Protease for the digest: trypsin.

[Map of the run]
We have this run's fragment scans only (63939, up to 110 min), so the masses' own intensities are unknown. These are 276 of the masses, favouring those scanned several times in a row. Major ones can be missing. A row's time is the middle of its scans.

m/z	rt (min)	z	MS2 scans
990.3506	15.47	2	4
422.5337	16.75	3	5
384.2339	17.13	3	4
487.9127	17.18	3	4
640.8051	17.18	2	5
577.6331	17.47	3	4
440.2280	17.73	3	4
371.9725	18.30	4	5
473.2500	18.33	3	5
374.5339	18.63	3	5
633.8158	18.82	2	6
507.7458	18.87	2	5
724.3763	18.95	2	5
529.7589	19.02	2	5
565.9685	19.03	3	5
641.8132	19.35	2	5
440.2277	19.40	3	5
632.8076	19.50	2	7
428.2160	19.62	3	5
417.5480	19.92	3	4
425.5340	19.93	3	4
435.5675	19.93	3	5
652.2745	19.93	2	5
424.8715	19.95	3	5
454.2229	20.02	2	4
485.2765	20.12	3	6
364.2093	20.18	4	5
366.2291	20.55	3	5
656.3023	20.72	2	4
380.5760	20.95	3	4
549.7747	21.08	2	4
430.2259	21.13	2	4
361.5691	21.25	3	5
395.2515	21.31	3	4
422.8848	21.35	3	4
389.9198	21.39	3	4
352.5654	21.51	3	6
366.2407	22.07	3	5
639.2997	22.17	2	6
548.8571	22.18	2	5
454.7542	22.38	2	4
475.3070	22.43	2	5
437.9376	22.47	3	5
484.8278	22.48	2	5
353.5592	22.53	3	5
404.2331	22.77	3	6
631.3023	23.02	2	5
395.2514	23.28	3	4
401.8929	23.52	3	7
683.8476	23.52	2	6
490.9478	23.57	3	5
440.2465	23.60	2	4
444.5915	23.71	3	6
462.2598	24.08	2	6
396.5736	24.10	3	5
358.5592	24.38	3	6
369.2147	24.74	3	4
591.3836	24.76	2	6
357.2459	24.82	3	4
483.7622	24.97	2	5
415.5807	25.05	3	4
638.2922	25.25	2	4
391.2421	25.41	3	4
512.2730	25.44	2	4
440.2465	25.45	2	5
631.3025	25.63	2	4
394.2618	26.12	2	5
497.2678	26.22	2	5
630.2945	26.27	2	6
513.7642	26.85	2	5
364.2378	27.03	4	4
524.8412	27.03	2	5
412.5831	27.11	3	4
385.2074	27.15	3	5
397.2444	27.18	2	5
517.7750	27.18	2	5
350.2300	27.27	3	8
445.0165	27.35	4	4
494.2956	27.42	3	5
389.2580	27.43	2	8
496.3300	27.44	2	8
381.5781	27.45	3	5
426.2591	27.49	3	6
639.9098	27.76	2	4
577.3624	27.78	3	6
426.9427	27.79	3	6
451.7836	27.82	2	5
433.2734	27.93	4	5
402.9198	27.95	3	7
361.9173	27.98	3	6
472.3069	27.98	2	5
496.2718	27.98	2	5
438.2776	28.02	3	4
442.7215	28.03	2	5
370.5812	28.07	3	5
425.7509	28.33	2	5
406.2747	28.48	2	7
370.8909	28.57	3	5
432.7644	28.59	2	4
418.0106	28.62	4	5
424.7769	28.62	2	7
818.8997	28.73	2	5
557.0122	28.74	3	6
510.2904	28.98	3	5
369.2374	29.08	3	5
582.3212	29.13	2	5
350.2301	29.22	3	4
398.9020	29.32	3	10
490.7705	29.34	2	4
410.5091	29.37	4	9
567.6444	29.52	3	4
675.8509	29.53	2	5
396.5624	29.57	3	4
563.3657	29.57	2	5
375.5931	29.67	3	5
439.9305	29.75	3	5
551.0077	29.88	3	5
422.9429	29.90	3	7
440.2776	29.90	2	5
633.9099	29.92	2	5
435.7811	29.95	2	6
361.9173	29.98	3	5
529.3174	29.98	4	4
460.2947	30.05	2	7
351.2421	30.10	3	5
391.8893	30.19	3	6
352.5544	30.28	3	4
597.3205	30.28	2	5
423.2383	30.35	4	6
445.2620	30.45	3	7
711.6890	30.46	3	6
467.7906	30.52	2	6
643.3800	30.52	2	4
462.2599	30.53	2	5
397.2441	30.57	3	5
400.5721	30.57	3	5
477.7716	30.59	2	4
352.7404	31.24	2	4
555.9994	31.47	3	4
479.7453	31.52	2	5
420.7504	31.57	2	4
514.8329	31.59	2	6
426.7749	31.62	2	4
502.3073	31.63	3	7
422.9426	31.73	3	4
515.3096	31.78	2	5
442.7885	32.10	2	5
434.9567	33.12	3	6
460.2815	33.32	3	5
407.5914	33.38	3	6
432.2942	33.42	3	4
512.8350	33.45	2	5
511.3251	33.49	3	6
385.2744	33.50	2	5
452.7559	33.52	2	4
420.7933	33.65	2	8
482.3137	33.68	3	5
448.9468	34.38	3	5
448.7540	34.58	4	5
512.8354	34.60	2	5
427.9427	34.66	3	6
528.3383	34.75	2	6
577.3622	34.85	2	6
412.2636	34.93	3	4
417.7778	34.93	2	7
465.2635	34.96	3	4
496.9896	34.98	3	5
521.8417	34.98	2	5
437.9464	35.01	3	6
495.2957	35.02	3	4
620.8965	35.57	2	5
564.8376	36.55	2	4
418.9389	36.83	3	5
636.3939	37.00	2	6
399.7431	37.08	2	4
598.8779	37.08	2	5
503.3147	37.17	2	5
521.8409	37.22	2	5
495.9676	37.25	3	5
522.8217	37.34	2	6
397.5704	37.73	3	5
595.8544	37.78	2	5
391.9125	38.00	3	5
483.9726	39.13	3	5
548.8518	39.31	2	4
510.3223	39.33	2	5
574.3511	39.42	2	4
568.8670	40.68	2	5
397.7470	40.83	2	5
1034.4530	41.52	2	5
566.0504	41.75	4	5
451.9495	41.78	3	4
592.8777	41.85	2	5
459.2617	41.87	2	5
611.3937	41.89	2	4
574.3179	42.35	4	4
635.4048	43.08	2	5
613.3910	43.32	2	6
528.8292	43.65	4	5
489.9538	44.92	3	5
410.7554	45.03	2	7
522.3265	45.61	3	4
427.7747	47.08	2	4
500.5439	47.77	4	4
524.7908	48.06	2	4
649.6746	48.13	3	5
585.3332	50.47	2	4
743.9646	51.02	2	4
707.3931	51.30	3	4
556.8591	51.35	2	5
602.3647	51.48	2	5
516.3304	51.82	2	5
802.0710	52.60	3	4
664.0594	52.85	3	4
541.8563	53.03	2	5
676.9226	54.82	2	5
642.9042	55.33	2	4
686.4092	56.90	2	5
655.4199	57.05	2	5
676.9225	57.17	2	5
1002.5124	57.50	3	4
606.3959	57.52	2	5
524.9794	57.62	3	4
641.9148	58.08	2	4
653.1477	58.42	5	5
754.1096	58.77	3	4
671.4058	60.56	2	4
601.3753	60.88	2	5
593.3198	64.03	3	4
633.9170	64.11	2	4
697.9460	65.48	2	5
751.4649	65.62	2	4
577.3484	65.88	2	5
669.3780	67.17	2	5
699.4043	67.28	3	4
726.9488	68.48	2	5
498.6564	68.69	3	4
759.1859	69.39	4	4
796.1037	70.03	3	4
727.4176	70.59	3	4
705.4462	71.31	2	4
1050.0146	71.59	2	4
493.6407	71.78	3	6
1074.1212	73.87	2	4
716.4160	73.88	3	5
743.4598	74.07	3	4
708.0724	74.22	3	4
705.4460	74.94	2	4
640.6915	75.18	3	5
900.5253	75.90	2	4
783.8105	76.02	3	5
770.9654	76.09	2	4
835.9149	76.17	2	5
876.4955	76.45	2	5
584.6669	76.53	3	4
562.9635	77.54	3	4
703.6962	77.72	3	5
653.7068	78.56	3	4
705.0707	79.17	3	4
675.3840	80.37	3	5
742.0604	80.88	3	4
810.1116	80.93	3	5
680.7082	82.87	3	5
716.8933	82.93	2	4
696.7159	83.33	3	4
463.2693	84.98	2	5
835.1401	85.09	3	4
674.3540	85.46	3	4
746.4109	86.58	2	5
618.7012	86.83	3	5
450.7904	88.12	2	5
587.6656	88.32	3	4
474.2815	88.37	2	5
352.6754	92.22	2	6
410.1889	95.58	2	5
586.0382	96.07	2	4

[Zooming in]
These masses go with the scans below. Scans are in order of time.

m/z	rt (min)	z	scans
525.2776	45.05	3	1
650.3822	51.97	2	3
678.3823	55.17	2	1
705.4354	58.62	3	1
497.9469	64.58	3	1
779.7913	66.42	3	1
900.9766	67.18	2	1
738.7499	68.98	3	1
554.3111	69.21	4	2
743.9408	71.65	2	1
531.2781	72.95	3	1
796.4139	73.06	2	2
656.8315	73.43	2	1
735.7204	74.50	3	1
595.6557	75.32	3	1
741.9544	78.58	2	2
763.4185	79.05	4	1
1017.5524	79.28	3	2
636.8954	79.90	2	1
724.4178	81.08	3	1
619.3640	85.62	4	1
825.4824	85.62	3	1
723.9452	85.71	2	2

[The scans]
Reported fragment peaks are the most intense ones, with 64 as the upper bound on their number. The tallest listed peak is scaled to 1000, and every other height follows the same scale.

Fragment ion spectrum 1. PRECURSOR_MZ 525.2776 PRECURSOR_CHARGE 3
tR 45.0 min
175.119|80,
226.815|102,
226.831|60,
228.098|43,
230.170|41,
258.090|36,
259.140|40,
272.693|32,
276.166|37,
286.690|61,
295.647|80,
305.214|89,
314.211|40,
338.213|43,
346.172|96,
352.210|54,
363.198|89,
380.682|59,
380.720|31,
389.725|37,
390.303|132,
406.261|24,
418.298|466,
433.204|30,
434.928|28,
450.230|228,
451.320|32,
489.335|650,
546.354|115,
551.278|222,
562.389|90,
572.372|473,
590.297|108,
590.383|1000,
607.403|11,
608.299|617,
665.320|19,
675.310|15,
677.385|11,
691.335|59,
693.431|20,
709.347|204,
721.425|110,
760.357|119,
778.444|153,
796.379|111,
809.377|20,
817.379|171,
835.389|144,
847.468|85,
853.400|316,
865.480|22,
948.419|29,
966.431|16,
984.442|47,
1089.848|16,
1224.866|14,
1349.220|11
Peak annotations:
175.12: y1 +R
276.17: y2 +T
363.20: y3 +S
450.23: y4 +S
551.28: y5 +T
608.30: y6 +G
709.35: y7 +T
796.38: y8 +S
853.40: y9 +G
984.44: y10 +M
418.30: b1 +[+304.2071]-I
489.34: b2 +A
590.38: b3 +T
721.43: b4 +M
778.44: b5 +G
865.48: b6 +S
259.14: y2-NH3
346.17: y3-NH3
433.20: y4-NH3
295.65: y6-H2O++
691.34: y7-H2O
835.39: y9-H2O
966.43: y10-H2O
572.37: b3-H2O
847.47: b6-H2O
390.30: a1
562.39: a3
693.43: a4
305.21: tag ion
Rank 1: [+304.2071]-IATMGSTGTSSTR, probability 99%

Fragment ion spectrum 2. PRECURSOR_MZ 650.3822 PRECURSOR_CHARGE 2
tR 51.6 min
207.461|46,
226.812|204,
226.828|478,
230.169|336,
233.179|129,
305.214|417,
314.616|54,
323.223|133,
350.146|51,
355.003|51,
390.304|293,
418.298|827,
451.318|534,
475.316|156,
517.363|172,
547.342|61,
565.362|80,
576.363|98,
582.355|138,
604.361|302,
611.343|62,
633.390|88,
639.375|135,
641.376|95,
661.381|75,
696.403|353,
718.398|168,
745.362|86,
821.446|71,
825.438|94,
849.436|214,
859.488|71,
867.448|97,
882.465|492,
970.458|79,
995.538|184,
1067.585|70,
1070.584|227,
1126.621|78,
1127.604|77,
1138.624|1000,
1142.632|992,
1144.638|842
Peak annotations:
451.32: y1 +K[+304.2071]
582.36: y2 +M
639.38: y3 +G
696.40: y4 +G
825.44: y5 +E
882.47: y6 +G
418.30: b1 +[+304.2071]-L
475.32: b2 +G
604.36: b3 +E
661.38: b4 +G
718.40: b5 +G
849.44: b6 +M
390.30: a1
576.36: a3
821.45: a6
641.38: prec-H2O++
305.21: tag ion
Rank 1: [+304.2071]-LGEGGMK[+304.2071], probability 99%

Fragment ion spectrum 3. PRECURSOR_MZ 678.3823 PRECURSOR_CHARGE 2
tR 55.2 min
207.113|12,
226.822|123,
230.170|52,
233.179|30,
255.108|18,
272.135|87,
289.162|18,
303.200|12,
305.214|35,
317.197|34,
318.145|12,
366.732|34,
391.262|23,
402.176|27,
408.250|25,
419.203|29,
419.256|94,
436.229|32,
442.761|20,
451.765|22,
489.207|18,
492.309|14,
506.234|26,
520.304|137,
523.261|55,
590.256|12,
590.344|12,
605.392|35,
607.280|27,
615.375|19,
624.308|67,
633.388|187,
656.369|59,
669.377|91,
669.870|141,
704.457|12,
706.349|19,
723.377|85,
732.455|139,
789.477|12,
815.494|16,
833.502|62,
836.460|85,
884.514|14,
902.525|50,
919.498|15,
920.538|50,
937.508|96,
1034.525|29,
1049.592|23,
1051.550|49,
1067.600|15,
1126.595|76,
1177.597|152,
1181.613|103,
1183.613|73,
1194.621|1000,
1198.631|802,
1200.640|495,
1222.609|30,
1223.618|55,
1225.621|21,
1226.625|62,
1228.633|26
Peak annotations:
289.16: y2 +NR
436.23: y3 +F
523.26: y4 +S
624.31: y5 +T
723.38: y6 +V
836.46: y7 +I
937.51: y8 +T
419.26: b1 +[+304.2071]-N
520.30: b2 +T
633.39: b3 +I
732.46: b4 +V
833.50: b5 +T
920.54: b6 +S
1067.60: b7 +F
272.14: y2-NH3
419.20: y3-NH3
506.23: y4-NH3
607.28: y5-NH3
706.35: y6-NH3
919.50: y8-H2O
615.38: b3-H2O
815.49: b5-H2O
902.53: b6-H2O
1049.59: b7-H2O
391.26: a1
492.31: a2
605.39: a3
704.46: a4
669.38: prec-H2O++
669.87: prec-NH3++
305.21: tag ion
Rank 1: [+304.2071]-NTIVTSFNR, probability 99%

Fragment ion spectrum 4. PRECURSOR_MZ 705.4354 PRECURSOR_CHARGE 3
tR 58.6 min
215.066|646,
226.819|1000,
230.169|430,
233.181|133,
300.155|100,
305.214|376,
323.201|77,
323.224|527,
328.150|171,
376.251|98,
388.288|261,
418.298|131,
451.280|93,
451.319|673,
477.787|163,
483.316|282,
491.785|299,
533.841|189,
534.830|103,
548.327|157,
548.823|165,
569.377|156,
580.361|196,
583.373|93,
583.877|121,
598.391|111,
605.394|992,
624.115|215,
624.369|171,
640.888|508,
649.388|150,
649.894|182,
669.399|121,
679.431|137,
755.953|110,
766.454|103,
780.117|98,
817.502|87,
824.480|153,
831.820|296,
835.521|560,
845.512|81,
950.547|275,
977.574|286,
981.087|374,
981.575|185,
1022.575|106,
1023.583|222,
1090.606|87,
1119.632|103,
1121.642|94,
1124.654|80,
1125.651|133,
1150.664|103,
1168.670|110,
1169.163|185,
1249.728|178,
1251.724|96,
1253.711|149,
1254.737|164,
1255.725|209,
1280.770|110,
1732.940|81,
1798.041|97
Peak annotations:
451.32: y1 +K[+304.2071]
580.36: y2 +E
679.43: y3 +V
835.52: y5 +GV
418.30: b1 +[+304.2071]-L
483.32: b3++ +K[+304.2071]D
533.84: b4++ +T
583.37: b5++ +V
817.50: y5-H2O
305.21: tag ion
583.88: b5++ 13C
Rank 1: [+304.2071]-LK[+304.2071]DTVNGVVEK[+304.2071], probability 99%

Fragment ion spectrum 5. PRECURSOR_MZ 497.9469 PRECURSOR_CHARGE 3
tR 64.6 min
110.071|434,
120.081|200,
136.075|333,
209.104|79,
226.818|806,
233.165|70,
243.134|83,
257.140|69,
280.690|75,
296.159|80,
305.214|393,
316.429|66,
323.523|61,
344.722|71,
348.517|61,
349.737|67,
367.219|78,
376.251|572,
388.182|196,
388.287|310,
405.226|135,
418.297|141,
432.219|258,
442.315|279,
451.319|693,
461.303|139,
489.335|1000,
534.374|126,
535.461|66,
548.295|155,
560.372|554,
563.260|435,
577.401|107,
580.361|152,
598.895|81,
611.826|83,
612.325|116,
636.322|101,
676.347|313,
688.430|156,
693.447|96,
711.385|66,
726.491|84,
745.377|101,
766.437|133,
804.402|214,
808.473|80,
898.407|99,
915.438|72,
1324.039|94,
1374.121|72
Peak annotations:
432.22: y3 +QER
563.26: y4 +M
676.35: y5 +L
804.40: y6 +Q
376.25: b1 +[+304.2071]-A
489.34: b2 +L
560.37: b3 +A
688.43: b4 +Q
915.44: y7-NH3
305.21: tag ion
Rank 1: [+304.2071]-ALAQQLMQER, probability 99%

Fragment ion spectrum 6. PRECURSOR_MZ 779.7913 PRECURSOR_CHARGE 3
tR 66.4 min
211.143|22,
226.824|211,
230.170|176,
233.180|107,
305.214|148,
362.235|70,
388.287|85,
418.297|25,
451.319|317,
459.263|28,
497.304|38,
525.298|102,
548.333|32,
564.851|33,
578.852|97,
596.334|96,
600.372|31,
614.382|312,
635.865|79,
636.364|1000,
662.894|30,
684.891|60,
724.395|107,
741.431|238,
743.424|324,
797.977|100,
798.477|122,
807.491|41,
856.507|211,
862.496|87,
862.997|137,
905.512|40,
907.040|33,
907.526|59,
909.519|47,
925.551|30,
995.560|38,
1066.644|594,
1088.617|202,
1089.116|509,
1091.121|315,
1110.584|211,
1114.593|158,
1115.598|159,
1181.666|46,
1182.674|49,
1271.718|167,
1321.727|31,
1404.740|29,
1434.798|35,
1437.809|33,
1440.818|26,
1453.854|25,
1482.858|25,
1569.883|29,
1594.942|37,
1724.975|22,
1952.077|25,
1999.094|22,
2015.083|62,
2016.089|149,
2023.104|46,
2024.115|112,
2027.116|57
Peak annotations:
451.32: y1 +K[+304.2071]
614.38: y2 +Y
743.42: y3 +E
856.51: y4 +I
1066.64: y6 +PL
1181.67: y7 +D
807.49: y8++ +K[+304.2071]
907.04: y10++ +AQ
362.24: b1 +[+304.2071]-G
525.30: b2 +Y
596.33: b3 +A
724.40: b4 +Q
578.85: b5++ +K[+304.2071]
1271.72: b6 +D
636.36: b6++
684.89: b7++ +P
741.43: b8++ +L
1594.94: b9 +I
797.98: b9++
862.50: b10++ +E
798.48: y8-H2O++
497.30: a2
211.14: internal-PL
548.33: internal-K[+304.2071]D
305.21: tag ion
863.00: b10++ 13C
1182.67: y7 13C
Rank 1: [+304.2071]-GYAQK[+304.2071]DPLIEYK[+304.2071], probability 99%

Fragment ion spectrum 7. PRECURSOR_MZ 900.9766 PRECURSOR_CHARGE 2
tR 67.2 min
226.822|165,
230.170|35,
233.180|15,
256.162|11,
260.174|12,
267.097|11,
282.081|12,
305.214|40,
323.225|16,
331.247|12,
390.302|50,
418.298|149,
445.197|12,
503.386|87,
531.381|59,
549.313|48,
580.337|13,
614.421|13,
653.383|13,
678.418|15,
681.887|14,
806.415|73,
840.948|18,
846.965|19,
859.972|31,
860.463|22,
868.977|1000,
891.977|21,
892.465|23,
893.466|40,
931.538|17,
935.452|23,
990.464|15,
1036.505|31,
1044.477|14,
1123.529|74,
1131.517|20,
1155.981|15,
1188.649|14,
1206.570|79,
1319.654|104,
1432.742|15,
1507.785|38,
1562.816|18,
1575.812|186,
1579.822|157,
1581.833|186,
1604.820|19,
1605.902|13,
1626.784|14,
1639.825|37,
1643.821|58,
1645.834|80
Peak annotations:
549.31: y4
806.42: y6 +QE
935.45: y7 +E
1036.51: y8 +T
1123.53: y9 +S
418.30: b1 +[+304.2071]-L
531.38: b2 +I
678.42: b3 +M[+15.9949]
1206.57: y10-CH4SO
1319.65: y11-CH4SO
614.42: b3-CH4SO
931.54: b6-CH4SO
1188.65: b8-CH4SO
390.30: a1
503.39: a2
868.98: prec-CH4SO++
891.98: prec-H2O++
892.47: prec-NH3++
305.21: tag ion
Rank 1: [+304.2071]-LIM[+15.9949]STEQENFIR, probability 99%

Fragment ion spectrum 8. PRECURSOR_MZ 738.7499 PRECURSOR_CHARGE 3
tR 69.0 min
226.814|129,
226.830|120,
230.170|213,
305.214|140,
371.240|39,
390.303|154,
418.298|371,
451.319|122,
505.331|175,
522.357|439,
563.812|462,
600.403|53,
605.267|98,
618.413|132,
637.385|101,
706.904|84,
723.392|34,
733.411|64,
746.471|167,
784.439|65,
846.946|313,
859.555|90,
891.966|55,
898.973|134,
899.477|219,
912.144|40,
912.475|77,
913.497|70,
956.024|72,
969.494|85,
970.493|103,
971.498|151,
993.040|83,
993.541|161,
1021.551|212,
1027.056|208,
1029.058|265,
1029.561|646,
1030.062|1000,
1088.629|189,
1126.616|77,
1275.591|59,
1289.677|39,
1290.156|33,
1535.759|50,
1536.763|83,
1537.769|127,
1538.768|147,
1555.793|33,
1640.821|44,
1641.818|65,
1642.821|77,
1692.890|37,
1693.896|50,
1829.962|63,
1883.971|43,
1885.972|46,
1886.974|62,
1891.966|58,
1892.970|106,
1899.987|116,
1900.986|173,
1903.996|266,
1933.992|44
Peak annotations:
451.32: y1 +K[+304.2071]
522.36: y2 +A
637.39: y3 +D
913.50: y5 +EF
1126.62: y7 +GR
563.81: y7++
898.97: y13++
418.30: b1 +[+304.2071]-I
505.33: b2 +S
618.41: b3 +I
746.47: b4 +Q
859.56: b5 +L
1088.63: b7 +ND
1692.89: b12
846.95: b12++
600.40: b3-H2O
390.30: a1
305.21: tag ion
899.48: y13++ 13C
1693.90: b12 13C
Rank 1: [+304.2071]-ISIQLNDGREFDAK[+304.2071], probability 99%

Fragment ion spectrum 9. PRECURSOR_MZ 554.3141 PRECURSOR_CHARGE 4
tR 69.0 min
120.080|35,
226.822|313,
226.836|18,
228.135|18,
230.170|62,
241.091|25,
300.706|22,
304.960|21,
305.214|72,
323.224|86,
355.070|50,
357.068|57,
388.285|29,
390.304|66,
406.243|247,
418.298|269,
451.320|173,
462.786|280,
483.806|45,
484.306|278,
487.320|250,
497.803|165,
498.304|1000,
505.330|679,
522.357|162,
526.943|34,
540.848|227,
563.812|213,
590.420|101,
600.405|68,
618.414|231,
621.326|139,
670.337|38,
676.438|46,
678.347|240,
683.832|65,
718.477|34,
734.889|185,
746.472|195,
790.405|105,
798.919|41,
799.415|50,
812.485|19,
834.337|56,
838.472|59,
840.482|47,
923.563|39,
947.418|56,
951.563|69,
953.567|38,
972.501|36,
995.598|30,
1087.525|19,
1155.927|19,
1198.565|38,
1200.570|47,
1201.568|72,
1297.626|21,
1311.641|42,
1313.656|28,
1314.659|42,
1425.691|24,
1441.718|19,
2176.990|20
Same neutral mass as scan 8, in a different charge state and at about the same time. Recurring here: scan 8's b1, b2, b3, b4, y1, y2 and y7++.
Peak annotations:
451.32: y1 +K[+304.2071]
522.36: y2 +A
563.81: y7++
621.33: y8++ +D
678.35: y9++ +N
734.89: y10++ +L
798.92: y11++ +Q
418.30: b1 +[+304.2071]-I
505.33: b2 +S
618.41: b3 +I
746.47: b4 +Q
790.41: y11-NH3++
487.32: b2-H2O
600.41: b3-H2O
390.30: a1
590.42: a3
718.48: a4
228.14: internal-LN
120.08: F immonium
305.21: tag ion
799.42: y11++ 13C
Rank 1: [+304.2071]-ISIQLNDGREFDAK[+304.2071], probability 99%

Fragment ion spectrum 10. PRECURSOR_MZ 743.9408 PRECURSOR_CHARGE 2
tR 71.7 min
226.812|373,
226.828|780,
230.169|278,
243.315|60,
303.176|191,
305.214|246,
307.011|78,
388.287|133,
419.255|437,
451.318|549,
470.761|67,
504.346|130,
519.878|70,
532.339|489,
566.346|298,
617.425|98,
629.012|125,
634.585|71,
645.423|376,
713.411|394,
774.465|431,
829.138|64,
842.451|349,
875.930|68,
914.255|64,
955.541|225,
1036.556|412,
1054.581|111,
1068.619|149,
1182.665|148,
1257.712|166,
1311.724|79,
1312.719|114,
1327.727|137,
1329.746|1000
Peak annotations:
451.32: y1 +K[+304.2071]
566.35: y2 +D
713.41: y3 +F
842.45: y4 +E
955.54: y5 +I
1068.62: y6 +L
419.26: b1 +[+304.2071]-N
532.34: b2 +L
645.42: b3 +I
774.47: b4 +E
1036.56: b6 +FD
504.35: a2
617.43: a3
305.21: tag ion
Rank 1: [+304.2071]-NLIEFDK[+304.2071], probability 99%

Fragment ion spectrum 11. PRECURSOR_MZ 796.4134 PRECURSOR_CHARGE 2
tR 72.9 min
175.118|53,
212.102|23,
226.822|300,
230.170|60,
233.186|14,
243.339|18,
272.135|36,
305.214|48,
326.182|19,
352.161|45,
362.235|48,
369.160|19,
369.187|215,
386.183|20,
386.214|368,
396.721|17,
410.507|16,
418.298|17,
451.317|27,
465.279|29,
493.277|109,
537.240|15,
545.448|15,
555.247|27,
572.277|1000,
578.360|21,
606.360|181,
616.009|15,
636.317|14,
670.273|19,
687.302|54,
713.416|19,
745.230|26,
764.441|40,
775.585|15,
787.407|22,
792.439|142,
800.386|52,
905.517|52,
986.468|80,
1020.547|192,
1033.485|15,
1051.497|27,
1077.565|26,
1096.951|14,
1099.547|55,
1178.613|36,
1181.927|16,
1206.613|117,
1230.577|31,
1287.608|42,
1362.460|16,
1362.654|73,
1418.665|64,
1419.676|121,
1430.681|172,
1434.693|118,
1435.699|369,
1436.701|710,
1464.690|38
Peak annotations:
175.12: y1 +R
386.21: y3 +PN
572.28: y5 +GE
687.30: y6 +D
800.39: y7 +I
986.47: y8 +W
1099.55: y9 +L
1230.58: y10 +M
362.24: b1 +[+304.2071]-G
493.28: b2 +M
606.36: b3 +L
792.44: b4 +W
905.52: b5 +I
1020.55: b6 +D
1077.57: b7 +G
1206.61: b8 +E
272.14: y2-NH3
369.19: y3-NH3
555.25: y5-NH3
670.27: y6-NH3
465.28: a2
578.36: a3
764.44: a4
1178.61: a8
787.41: prec-H2O++
212.10: internal-PN
305.21: tag ion
Rank 1: [+304.2071]-GMLWIDGEPNR, probability 99%

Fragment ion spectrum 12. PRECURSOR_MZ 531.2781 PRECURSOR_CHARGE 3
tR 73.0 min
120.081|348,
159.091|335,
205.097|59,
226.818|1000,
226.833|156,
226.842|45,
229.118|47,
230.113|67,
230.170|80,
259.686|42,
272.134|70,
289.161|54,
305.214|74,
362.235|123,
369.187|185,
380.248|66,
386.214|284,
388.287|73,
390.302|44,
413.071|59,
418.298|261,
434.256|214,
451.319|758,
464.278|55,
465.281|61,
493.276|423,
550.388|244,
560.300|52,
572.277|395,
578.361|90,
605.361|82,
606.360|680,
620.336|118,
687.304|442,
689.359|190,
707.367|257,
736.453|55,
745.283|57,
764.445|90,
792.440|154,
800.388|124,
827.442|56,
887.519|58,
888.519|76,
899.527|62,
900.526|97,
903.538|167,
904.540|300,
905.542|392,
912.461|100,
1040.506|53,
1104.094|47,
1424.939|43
Same neutral mass as scan 11, in a different charge state and at about the same time. Shared peaks include scan 11's b1, b2, b3, b4, y3, y5, y6 and y7.
Peak annotations:
289.16: y2 +NR
386.21: y3 +P
572.28: y5 +GE
687.30: y6 +D
800.39: y7 +I
362.24: b1 +[+304.2071]-G
493.28: b2 +M
606.36: b3 +L
792.44: b4 +W
272.13: y2-NH3
369.19: y3-NH3
887.52: b5-H2O
465.28: a2
578.36: a3
764.45: a4
229.12: internal-ID
159.09: W immonium
305.21: tag ion
Rank 1: [+304.2071]-GMLWIDGEPNR, probability 99%

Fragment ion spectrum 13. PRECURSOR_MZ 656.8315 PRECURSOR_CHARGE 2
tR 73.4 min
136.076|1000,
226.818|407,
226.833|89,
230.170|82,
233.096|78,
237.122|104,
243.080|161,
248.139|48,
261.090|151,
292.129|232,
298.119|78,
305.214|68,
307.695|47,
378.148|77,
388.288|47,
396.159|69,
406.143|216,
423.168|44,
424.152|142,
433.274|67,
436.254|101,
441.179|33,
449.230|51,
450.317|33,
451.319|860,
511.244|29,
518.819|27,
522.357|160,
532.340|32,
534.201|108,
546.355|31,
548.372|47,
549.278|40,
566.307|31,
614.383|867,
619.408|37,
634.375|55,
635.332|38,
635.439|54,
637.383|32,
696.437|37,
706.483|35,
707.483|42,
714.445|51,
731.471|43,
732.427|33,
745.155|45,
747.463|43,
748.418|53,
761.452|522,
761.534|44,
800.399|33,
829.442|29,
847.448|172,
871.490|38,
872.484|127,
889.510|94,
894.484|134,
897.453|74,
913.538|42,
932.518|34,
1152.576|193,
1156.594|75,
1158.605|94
Peak annotations:
451.32: y1 +K[+304.2071]
614.38: y2 +Y
761.45: y3 +F
889.51: y4 +Q
261.09: b2 +[+42.0106]-MS
424.15: b3 +Y
872.48: y4-NH3
243.08: b2-H2O
406.14: b3-H2O
534.20: b4-H2O
233.10: a2
396.16: a3
292.13: internal-YQ
136.08: Y immonium
305.21: tag ion
Rank 1: [+42.0106]-MSYQFYK[+304.2071], probability 98%

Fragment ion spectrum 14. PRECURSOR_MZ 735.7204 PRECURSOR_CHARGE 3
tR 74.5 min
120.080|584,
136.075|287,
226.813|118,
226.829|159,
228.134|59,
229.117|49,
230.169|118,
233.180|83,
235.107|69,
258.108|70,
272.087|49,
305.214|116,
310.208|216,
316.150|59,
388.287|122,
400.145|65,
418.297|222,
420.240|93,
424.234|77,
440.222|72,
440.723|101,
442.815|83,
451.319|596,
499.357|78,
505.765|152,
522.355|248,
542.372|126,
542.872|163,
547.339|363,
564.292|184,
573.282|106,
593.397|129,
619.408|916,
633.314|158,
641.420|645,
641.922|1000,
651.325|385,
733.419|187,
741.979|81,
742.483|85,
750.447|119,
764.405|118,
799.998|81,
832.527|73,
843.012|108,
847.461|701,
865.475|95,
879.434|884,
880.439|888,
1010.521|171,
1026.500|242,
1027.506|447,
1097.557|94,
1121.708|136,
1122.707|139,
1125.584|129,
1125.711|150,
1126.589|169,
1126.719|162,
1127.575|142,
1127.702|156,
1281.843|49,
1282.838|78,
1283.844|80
Peak annotations:
451.32: y1 +K[+304.2071]
522.36: y2 +A
619.41: y3 +P
310.21: y3++
750.45: y4 +M
865.48: y5 +D
418.30: b1 +[+304.2071]-I
547.34: b2 +E
733.42: b3 +W
847.46: b4 +N
1010.52: b5 +Y
1097.56: b6 +S
424.23: y5-H2O++
258.11: internal-AAD
136.08: Y immonium
305.21: tag ion
Rank 1: [+304.2071]-IEWNYSTAADMPAK[+304.2071], probability 99%
Apparently also in the isolation window: [+304.2071]-DGSSIDFVQSDSLPTSLK[+304.2071]K[+304.2071] [z=4] - b3 564.29, b4 651.33, b5 764.41, b6 879.43, b7 1026.50, y6 1281.84

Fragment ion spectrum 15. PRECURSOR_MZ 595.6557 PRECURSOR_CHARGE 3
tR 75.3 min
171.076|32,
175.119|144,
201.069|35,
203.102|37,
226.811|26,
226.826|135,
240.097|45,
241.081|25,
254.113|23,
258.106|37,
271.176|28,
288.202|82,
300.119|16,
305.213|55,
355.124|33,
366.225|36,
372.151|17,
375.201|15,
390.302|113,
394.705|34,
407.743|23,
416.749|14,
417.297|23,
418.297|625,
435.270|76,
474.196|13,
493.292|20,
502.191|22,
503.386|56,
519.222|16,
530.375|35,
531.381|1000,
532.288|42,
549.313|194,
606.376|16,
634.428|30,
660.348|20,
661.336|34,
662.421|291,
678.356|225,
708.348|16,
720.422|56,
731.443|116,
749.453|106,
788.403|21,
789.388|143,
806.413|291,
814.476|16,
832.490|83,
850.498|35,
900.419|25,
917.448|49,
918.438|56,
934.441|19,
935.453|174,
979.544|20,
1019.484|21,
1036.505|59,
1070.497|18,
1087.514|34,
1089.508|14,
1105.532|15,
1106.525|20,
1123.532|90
Relative to scan 7, the neutral mass is about 15.99 Da lighter. Recurring here: that scan's b1, b2, y4, y6, y7, y8 and y9. Moved by the same mass: that scan's b3 to 662.42.
Peak annotations:
175.12: y1 +R
288.20: y2 +I
435.27: y3 +F
549.31: y4 +N
678.36: y5 +E
806.41: y6 +Q
935.45: y7 +E
1036.51: y8 +T
1123.53: y9 +S
418.30: b1 +[+304.2071]-L
531.38: b2 +I
662.42: b3 +M
749.45: b4 +S
850.50: b5 +T
979.54: b6 +E
271.18: y2-NH3
532.29: y4-NH3
660.35: y5-H2O
788.40: y6-H2O
789.39: y6-NH3
394.71: y6-H2O++
917.45: y7-H2O
1019.48: y8-NH3
1105.53: y9-H2O
731.44: b4-H2O
832.49: b5-H2O
390.30: a1
503.39: a2
634.43: a3
240.10: internal-EQ-H2O
258.11: internal-EQ
372.15: internal-QEN
375.20: internal-NFI
519.22: internal-QENF
305.21: tag ion
1106.53: y9-H2O 13C
Rank 1: [+304.2071]-LIMSTEQENFIR, probability 99%

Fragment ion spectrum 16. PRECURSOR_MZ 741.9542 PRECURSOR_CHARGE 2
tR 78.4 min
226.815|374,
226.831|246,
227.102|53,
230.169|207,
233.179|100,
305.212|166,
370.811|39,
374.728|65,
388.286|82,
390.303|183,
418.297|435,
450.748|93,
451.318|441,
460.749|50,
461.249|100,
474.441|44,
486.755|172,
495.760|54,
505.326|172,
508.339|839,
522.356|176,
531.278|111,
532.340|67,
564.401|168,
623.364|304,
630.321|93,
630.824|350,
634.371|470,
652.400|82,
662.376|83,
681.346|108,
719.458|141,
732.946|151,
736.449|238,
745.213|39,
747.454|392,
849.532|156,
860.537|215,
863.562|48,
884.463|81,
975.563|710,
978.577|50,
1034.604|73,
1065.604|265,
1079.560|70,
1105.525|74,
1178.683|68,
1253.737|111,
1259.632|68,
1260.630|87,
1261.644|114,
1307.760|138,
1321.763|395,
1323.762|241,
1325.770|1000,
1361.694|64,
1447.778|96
Peak annotations:
451.32: y1 +K[+304.2071]
508.34: y2 +G
623.36: y3 +N[+0.9840]
736.45: y4 +L
849.53: y5 +I
978.58: y6 +E
1065.60: y7 +S
418.30: b1 +[+304.2071]-L
505.33: b2 +S
634.37: b3 +E
747.45: b4 +I
860.54: b5 +L
975.56: b6 +N[+0.9840]
390.30: a1
719.46: a4
732.95: prec-H2O++
305.21: tag ion
Rank 1: [+304.2071]-LSEILN[+0.9840]GK[+304.2071], probability 99%

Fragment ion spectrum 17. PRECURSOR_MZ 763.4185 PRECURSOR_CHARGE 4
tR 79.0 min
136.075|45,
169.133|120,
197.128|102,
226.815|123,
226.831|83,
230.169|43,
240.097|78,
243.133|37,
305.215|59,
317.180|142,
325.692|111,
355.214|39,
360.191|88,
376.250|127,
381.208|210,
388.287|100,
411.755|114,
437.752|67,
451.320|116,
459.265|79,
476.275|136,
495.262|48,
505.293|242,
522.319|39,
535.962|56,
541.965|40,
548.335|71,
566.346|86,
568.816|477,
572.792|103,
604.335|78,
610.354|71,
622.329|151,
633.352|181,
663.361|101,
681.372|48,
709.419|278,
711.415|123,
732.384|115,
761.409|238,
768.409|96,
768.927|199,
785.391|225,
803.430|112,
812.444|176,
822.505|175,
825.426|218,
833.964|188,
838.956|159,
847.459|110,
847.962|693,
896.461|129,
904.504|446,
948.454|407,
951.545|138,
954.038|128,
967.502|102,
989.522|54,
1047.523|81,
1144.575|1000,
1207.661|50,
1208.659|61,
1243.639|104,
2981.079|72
Peak annotations:
459.27: y4
622.33: y5 +Y
785.39: y6 +Y
948.45: y7 +Y
1047.52: y8 +V
1144.58: y9 +P
572.79: y9++
1243.64: y10 +V
376.25: b1 +[+304.2071]-A
505.29: b2 +E
633.35: b3 +Q
761.41: b4 +Q
989.52: b6 +LD
711.42: b7++ +K[+304.2071]
768.93: b8++ +D
812.44: b9++ +S
847.96: b10++ +A
904.50: b11++ +I
954.04: b12++ +V
838.96: b10-H2O++
169.13: internal-VP-CO
197.13: internal-VP
360.19: internal-PVY
548.34: internal-DK[+304.2071]
663.36: internal-DK[+304.2071]D
136.08: Y immonium
305.22: tag ion
Rank 1: [+304.2071]-AEQQLDK[+304.2071]DSAIVPVYYYVNAR, probability 99%
Apparently also in the isolation window: [+304.2071]-FSAVLEQGAIAAGSDDK[+304.2071] [z=3] - y1 451.32, y2 566.35, b3 610.35, y3 681.37, b4 709.42, y4 768.41, b5 822.51, y5 825.43, y6 896.46, b6 951.55, y7 967.50, b9 1207.66

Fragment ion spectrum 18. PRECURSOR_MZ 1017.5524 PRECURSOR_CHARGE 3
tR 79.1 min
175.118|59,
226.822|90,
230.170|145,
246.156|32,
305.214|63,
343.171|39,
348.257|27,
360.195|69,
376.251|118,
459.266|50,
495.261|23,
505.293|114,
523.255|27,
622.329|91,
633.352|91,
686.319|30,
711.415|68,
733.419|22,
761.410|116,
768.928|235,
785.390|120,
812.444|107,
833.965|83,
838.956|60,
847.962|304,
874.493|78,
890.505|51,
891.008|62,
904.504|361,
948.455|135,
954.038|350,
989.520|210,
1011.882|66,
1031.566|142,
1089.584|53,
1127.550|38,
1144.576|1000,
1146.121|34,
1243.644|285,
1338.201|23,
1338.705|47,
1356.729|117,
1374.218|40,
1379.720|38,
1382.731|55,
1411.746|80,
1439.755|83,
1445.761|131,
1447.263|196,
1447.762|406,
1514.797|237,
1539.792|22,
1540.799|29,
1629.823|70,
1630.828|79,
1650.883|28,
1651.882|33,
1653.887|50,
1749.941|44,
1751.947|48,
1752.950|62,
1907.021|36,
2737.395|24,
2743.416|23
Same neutral mass as scan 17, in a different charge state and at about the same time. Recurring here: scan 17's b11++, b12++, y4, y5, y6, y7, y9 and y10.
Peak annotations:
175.12: y1 +R
246.16: y2 +A
360.20: y3 +N
459.27: y4 +V
622.33: y5 +Y
785.39: y6 +Y
948.46: y7 +Y
1144.58: y9 +PV
1243.64: y10 +V
1356.73: y11 +I
1514.80: y13 +SA
1629.82: y14 +D
1031.57: y15++ +K[+304.2071]
1338.20: y20++
376.25: b1 +[+304.2071]-A
505.29: b2 +E
633.35: b3 +Q
761.41: b4 +Q
874.49: b5 +L
989.52: b6 +D
711.42: b7++ +K[+304.2071]
768.93: b8++ +D
812.44: b9++ +S
847.96: b10++ +A
904.50: b11++ +I
954.04: b12++ +V
343.17: y3-NH3
1127.55: y9-NH3
838.96: b10-H2O++
348.26: a1
733.42: a4
1011.88: prec-NH3+++
523.26: internal-PVYY
686.32: internal-PVYYY
305.21: tag ion
1338.71: y20++ 13C
1630.83: y14 13C
Rank 1: [+304.2071]-AEQQLDK[+304.2071]DSAIVPVYYYVNAR, probability 99%

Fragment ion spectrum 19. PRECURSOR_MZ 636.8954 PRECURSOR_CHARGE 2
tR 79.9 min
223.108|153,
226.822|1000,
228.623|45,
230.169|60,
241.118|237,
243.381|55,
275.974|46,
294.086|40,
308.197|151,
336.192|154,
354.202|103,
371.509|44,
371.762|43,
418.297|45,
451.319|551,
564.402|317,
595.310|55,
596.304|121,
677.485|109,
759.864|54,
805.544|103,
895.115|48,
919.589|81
Peak annotations:
451.32: y1 +K[+304.2071]
564.40: y2 +I
677.49: y3 +L
805.54: y4 +Q
919.59: y5 +N
241.12: b2 +[+42.0106]-PT
354.20: b3 +I
596.30: b5 +NQ
223.11: b2-H2O
336.19: b3-H2O
Rank 1: [+42.0106]-PTINQLIK[+304.2071], probability 99%

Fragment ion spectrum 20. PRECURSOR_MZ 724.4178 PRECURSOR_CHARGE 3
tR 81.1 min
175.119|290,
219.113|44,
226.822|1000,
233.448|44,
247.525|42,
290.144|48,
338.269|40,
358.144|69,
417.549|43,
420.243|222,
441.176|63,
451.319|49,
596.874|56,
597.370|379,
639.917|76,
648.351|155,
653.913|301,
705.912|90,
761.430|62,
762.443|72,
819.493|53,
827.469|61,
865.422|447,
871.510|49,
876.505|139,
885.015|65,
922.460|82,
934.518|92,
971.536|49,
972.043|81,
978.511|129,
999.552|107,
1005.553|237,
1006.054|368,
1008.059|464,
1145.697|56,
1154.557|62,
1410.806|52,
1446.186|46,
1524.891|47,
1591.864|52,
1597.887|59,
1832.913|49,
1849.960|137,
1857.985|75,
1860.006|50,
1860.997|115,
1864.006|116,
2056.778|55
Peak annotations:
175.12: y1 +R
290.14: y2 +D
865.42: y7
978.51: y8 +I
1410.81: y9 +K[+304.2071]
705.91: y9++
762.44: y10++ +I
876.51: y12++ +VE
420.24: b1 +[+304.2071]-D
648.35: b3 +VE
761.43: b4 +I
597.37: b5++ +K[+304.2071]
653.91: b6++ +I
819.49: b9++ +PYA
885.02: b10++ +M
Rank 1: [+304.2071]-DVEIK[+304.2071]IPYAMIDR, probability 99%

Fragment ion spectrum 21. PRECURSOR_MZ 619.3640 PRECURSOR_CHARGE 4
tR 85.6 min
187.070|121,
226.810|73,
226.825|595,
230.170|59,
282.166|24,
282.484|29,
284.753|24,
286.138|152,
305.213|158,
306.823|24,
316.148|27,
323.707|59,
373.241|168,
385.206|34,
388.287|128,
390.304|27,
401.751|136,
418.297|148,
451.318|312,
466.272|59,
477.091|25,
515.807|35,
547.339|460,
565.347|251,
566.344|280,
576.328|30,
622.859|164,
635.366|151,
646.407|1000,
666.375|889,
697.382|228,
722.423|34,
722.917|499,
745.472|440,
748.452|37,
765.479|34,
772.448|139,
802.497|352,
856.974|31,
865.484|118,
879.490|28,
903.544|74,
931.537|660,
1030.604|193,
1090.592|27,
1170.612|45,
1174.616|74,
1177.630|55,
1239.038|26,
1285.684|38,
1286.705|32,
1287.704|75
Peak annotations:
451.32: y1 +K[+304.2071]
566.34: y2 +D
697.38: y3 +M
565.35: y4++ +K[+304.2071]
622.86: y5++ +D
666.38: y6++ +S
722.92: y7++ +I
772.45: y8++ +V
865.48: y10++ +GE
418.30: b1 +[+304.2071]-I
547.34: b2 +E
646.41: b3 +V
745.47: b4 +V
802.50: b5 +G
931.54: b6 +E
1030.60: b7 +V
856.97: y10-NH3++
390.30: a1
903.54: a6
187.07: internal-GE
286.14: internal-VGE
316.15: internal-ISD
385.21: internal-EVVG
635.37: internal-SDK[+304.2071]
748.45: internal-ISDK[+304.2071]
305.21: tag ion
Rank 1: [+304.2071]-IEVVGEVISDK[+304.2071]MDK[+304.2071], probability 99%

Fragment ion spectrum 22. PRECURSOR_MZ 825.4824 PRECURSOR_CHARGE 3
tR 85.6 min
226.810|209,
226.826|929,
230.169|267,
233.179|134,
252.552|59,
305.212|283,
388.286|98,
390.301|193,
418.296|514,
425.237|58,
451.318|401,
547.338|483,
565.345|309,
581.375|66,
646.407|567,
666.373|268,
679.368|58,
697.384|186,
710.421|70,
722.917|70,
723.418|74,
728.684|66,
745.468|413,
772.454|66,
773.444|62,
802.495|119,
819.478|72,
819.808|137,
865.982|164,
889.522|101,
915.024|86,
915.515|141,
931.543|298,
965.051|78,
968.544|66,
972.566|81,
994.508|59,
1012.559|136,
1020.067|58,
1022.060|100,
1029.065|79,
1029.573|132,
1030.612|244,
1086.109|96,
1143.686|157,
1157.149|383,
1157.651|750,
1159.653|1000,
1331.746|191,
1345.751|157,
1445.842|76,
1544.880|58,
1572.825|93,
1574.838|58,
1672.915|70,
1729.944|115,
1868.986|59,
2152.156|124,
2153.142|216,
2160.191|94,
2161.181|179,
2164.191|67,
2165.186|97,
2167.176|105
The same neutral mass as scan 21, in a different charge state and at about the same time. The peaks in common include that scan's b6, b7, y1, y3, y4++, y6++, y7++ and y8++.
Peak annotations:
451.32: y1 +K[+304.2071]
697.38: y3 +MD
565.35: y4++ +K[+304.2071]
1331.75: y6 +SD
666.37: y6++
722.92: y7++ +I
772.45: y8++ +V
1672.92: y9 +E
1729.94: y10 +G
915.02: y11++ +V
1029.07: y13++ +EV
418.30: b1 +[+304.2071]-I
547.34: b2 +E
646.41: b3 +V
745.47: b4 +V
802.50: b5 +G
931.54: b6 +E
1030.61: b7 +V
1143.69: b8 +I
1345.75: b10 +SD
889.52: b11++ +K[+304.2071]
1012.56: b13++ +MD
679.37: y3-H2O
1020.07: y13-H2O++
390.30: a1
819.48: prec-H2O+++
819.81: prec-NH3+++
305.21: tag ion
723.42: y7++ 13C
1029.57: y13++ 13C
Rank 1: [+304.2071]-IEVVGEVISDK[+304.2071]MDK[+304.2071], probability 99%

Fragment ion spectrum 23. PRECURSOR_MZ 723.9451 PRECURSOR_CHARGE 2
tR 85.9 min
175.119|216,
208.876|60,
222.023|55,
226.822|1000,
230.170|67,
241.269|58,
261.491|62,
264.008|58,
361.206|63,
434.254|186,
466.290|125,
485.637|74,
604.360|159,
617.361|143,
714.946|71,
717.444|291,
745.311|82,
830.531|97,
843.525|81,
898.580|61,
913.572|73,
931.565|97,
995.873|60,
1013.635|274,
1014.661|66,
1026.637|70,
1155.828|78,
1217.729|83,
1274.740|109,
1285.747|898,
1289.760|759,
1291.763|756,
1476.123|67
Peak annotations:
175.12: y1 +R
617.36: y5
843.53: y7 +LL
1013.64: y9 +GL
434.25: b1 +[+304.2071]-E
604.36: b3 +GL
717.44: b4 +L
830.53: b5 +L
931.57: b6 +T
913.57: b6-H2O
1026.64: b7-H2O
714.95: prec-H2O++
Rank 1: [+304.2071]-EGLLLTIVER, probability 99%

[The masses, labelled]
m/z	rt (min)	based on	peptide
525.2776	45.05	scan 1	[+304.2071]-IATMGSTGTSSTR
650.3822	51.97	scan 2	[+304.2071]-LGEGGMK[+304.2071]
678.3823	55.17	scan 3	[+304.2071]-NTIVTSFNR
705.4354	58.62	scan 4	[+304.2071]-LK[+304.2071]DTVNGVVEK[+304.2071]
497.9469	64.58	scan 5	[+304.2071]-ALAQQLMQER
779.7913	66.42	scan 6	[+304.2071]-GYAQK[+304.2071]DPLIEYK[+304.2071]
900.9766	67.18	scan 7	[+304.2071]-LIM[+15.9949]STEQENFIR
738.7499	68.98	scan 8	[+304.2071]-ISIQLNDGREFDAK[+304.2071]
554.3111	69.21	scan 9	[+304.2071]-ISIQLNDGREFDAK[+304.2071]
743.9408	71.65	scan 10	[+304.2071]-NLIEFDK[+304.2071]
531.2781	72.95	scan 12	[+304.2071]-GMLWIDGEPNR
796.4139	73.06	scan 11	[+304.2071]-GMLWIDGEPNR
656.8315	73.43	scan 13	[+42.0106]-MSYQFYK[+304.2071]
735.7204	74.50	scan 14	[+304.2071]-IEWNYSTAADMPAK[+304.2071]
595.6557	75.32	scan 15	[+304.2071]-LIMSTEQENFIR
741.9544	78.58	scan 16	[+304.2071]-LSEILN[+0.9840]GK[+304.2071]
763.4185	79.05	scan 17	[+304.2071]-AEQQLDK[+304.2071]DSAIVPVYYYVNAR
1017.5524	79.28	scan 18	[+304.2071]-AEQQLDK[+304.2071]DSAIVPVYYYVNAR
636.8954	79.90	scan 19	[+42.0106]-PTINQLIK[+304.2071]
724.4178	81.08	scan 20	[+304.2071]-DVEIK[+304.2071]IPYAMIDR
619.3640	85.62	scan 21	[+304.2071]-IEVVGEVISDK[+304.2071]MDK[+304.2071]
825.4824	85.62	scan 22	[+304.2071]-IEVVGEVISDK[+304.2071]MDK[+304.2071]
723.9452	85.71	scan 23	[+304.2071]-EGLLLTIVER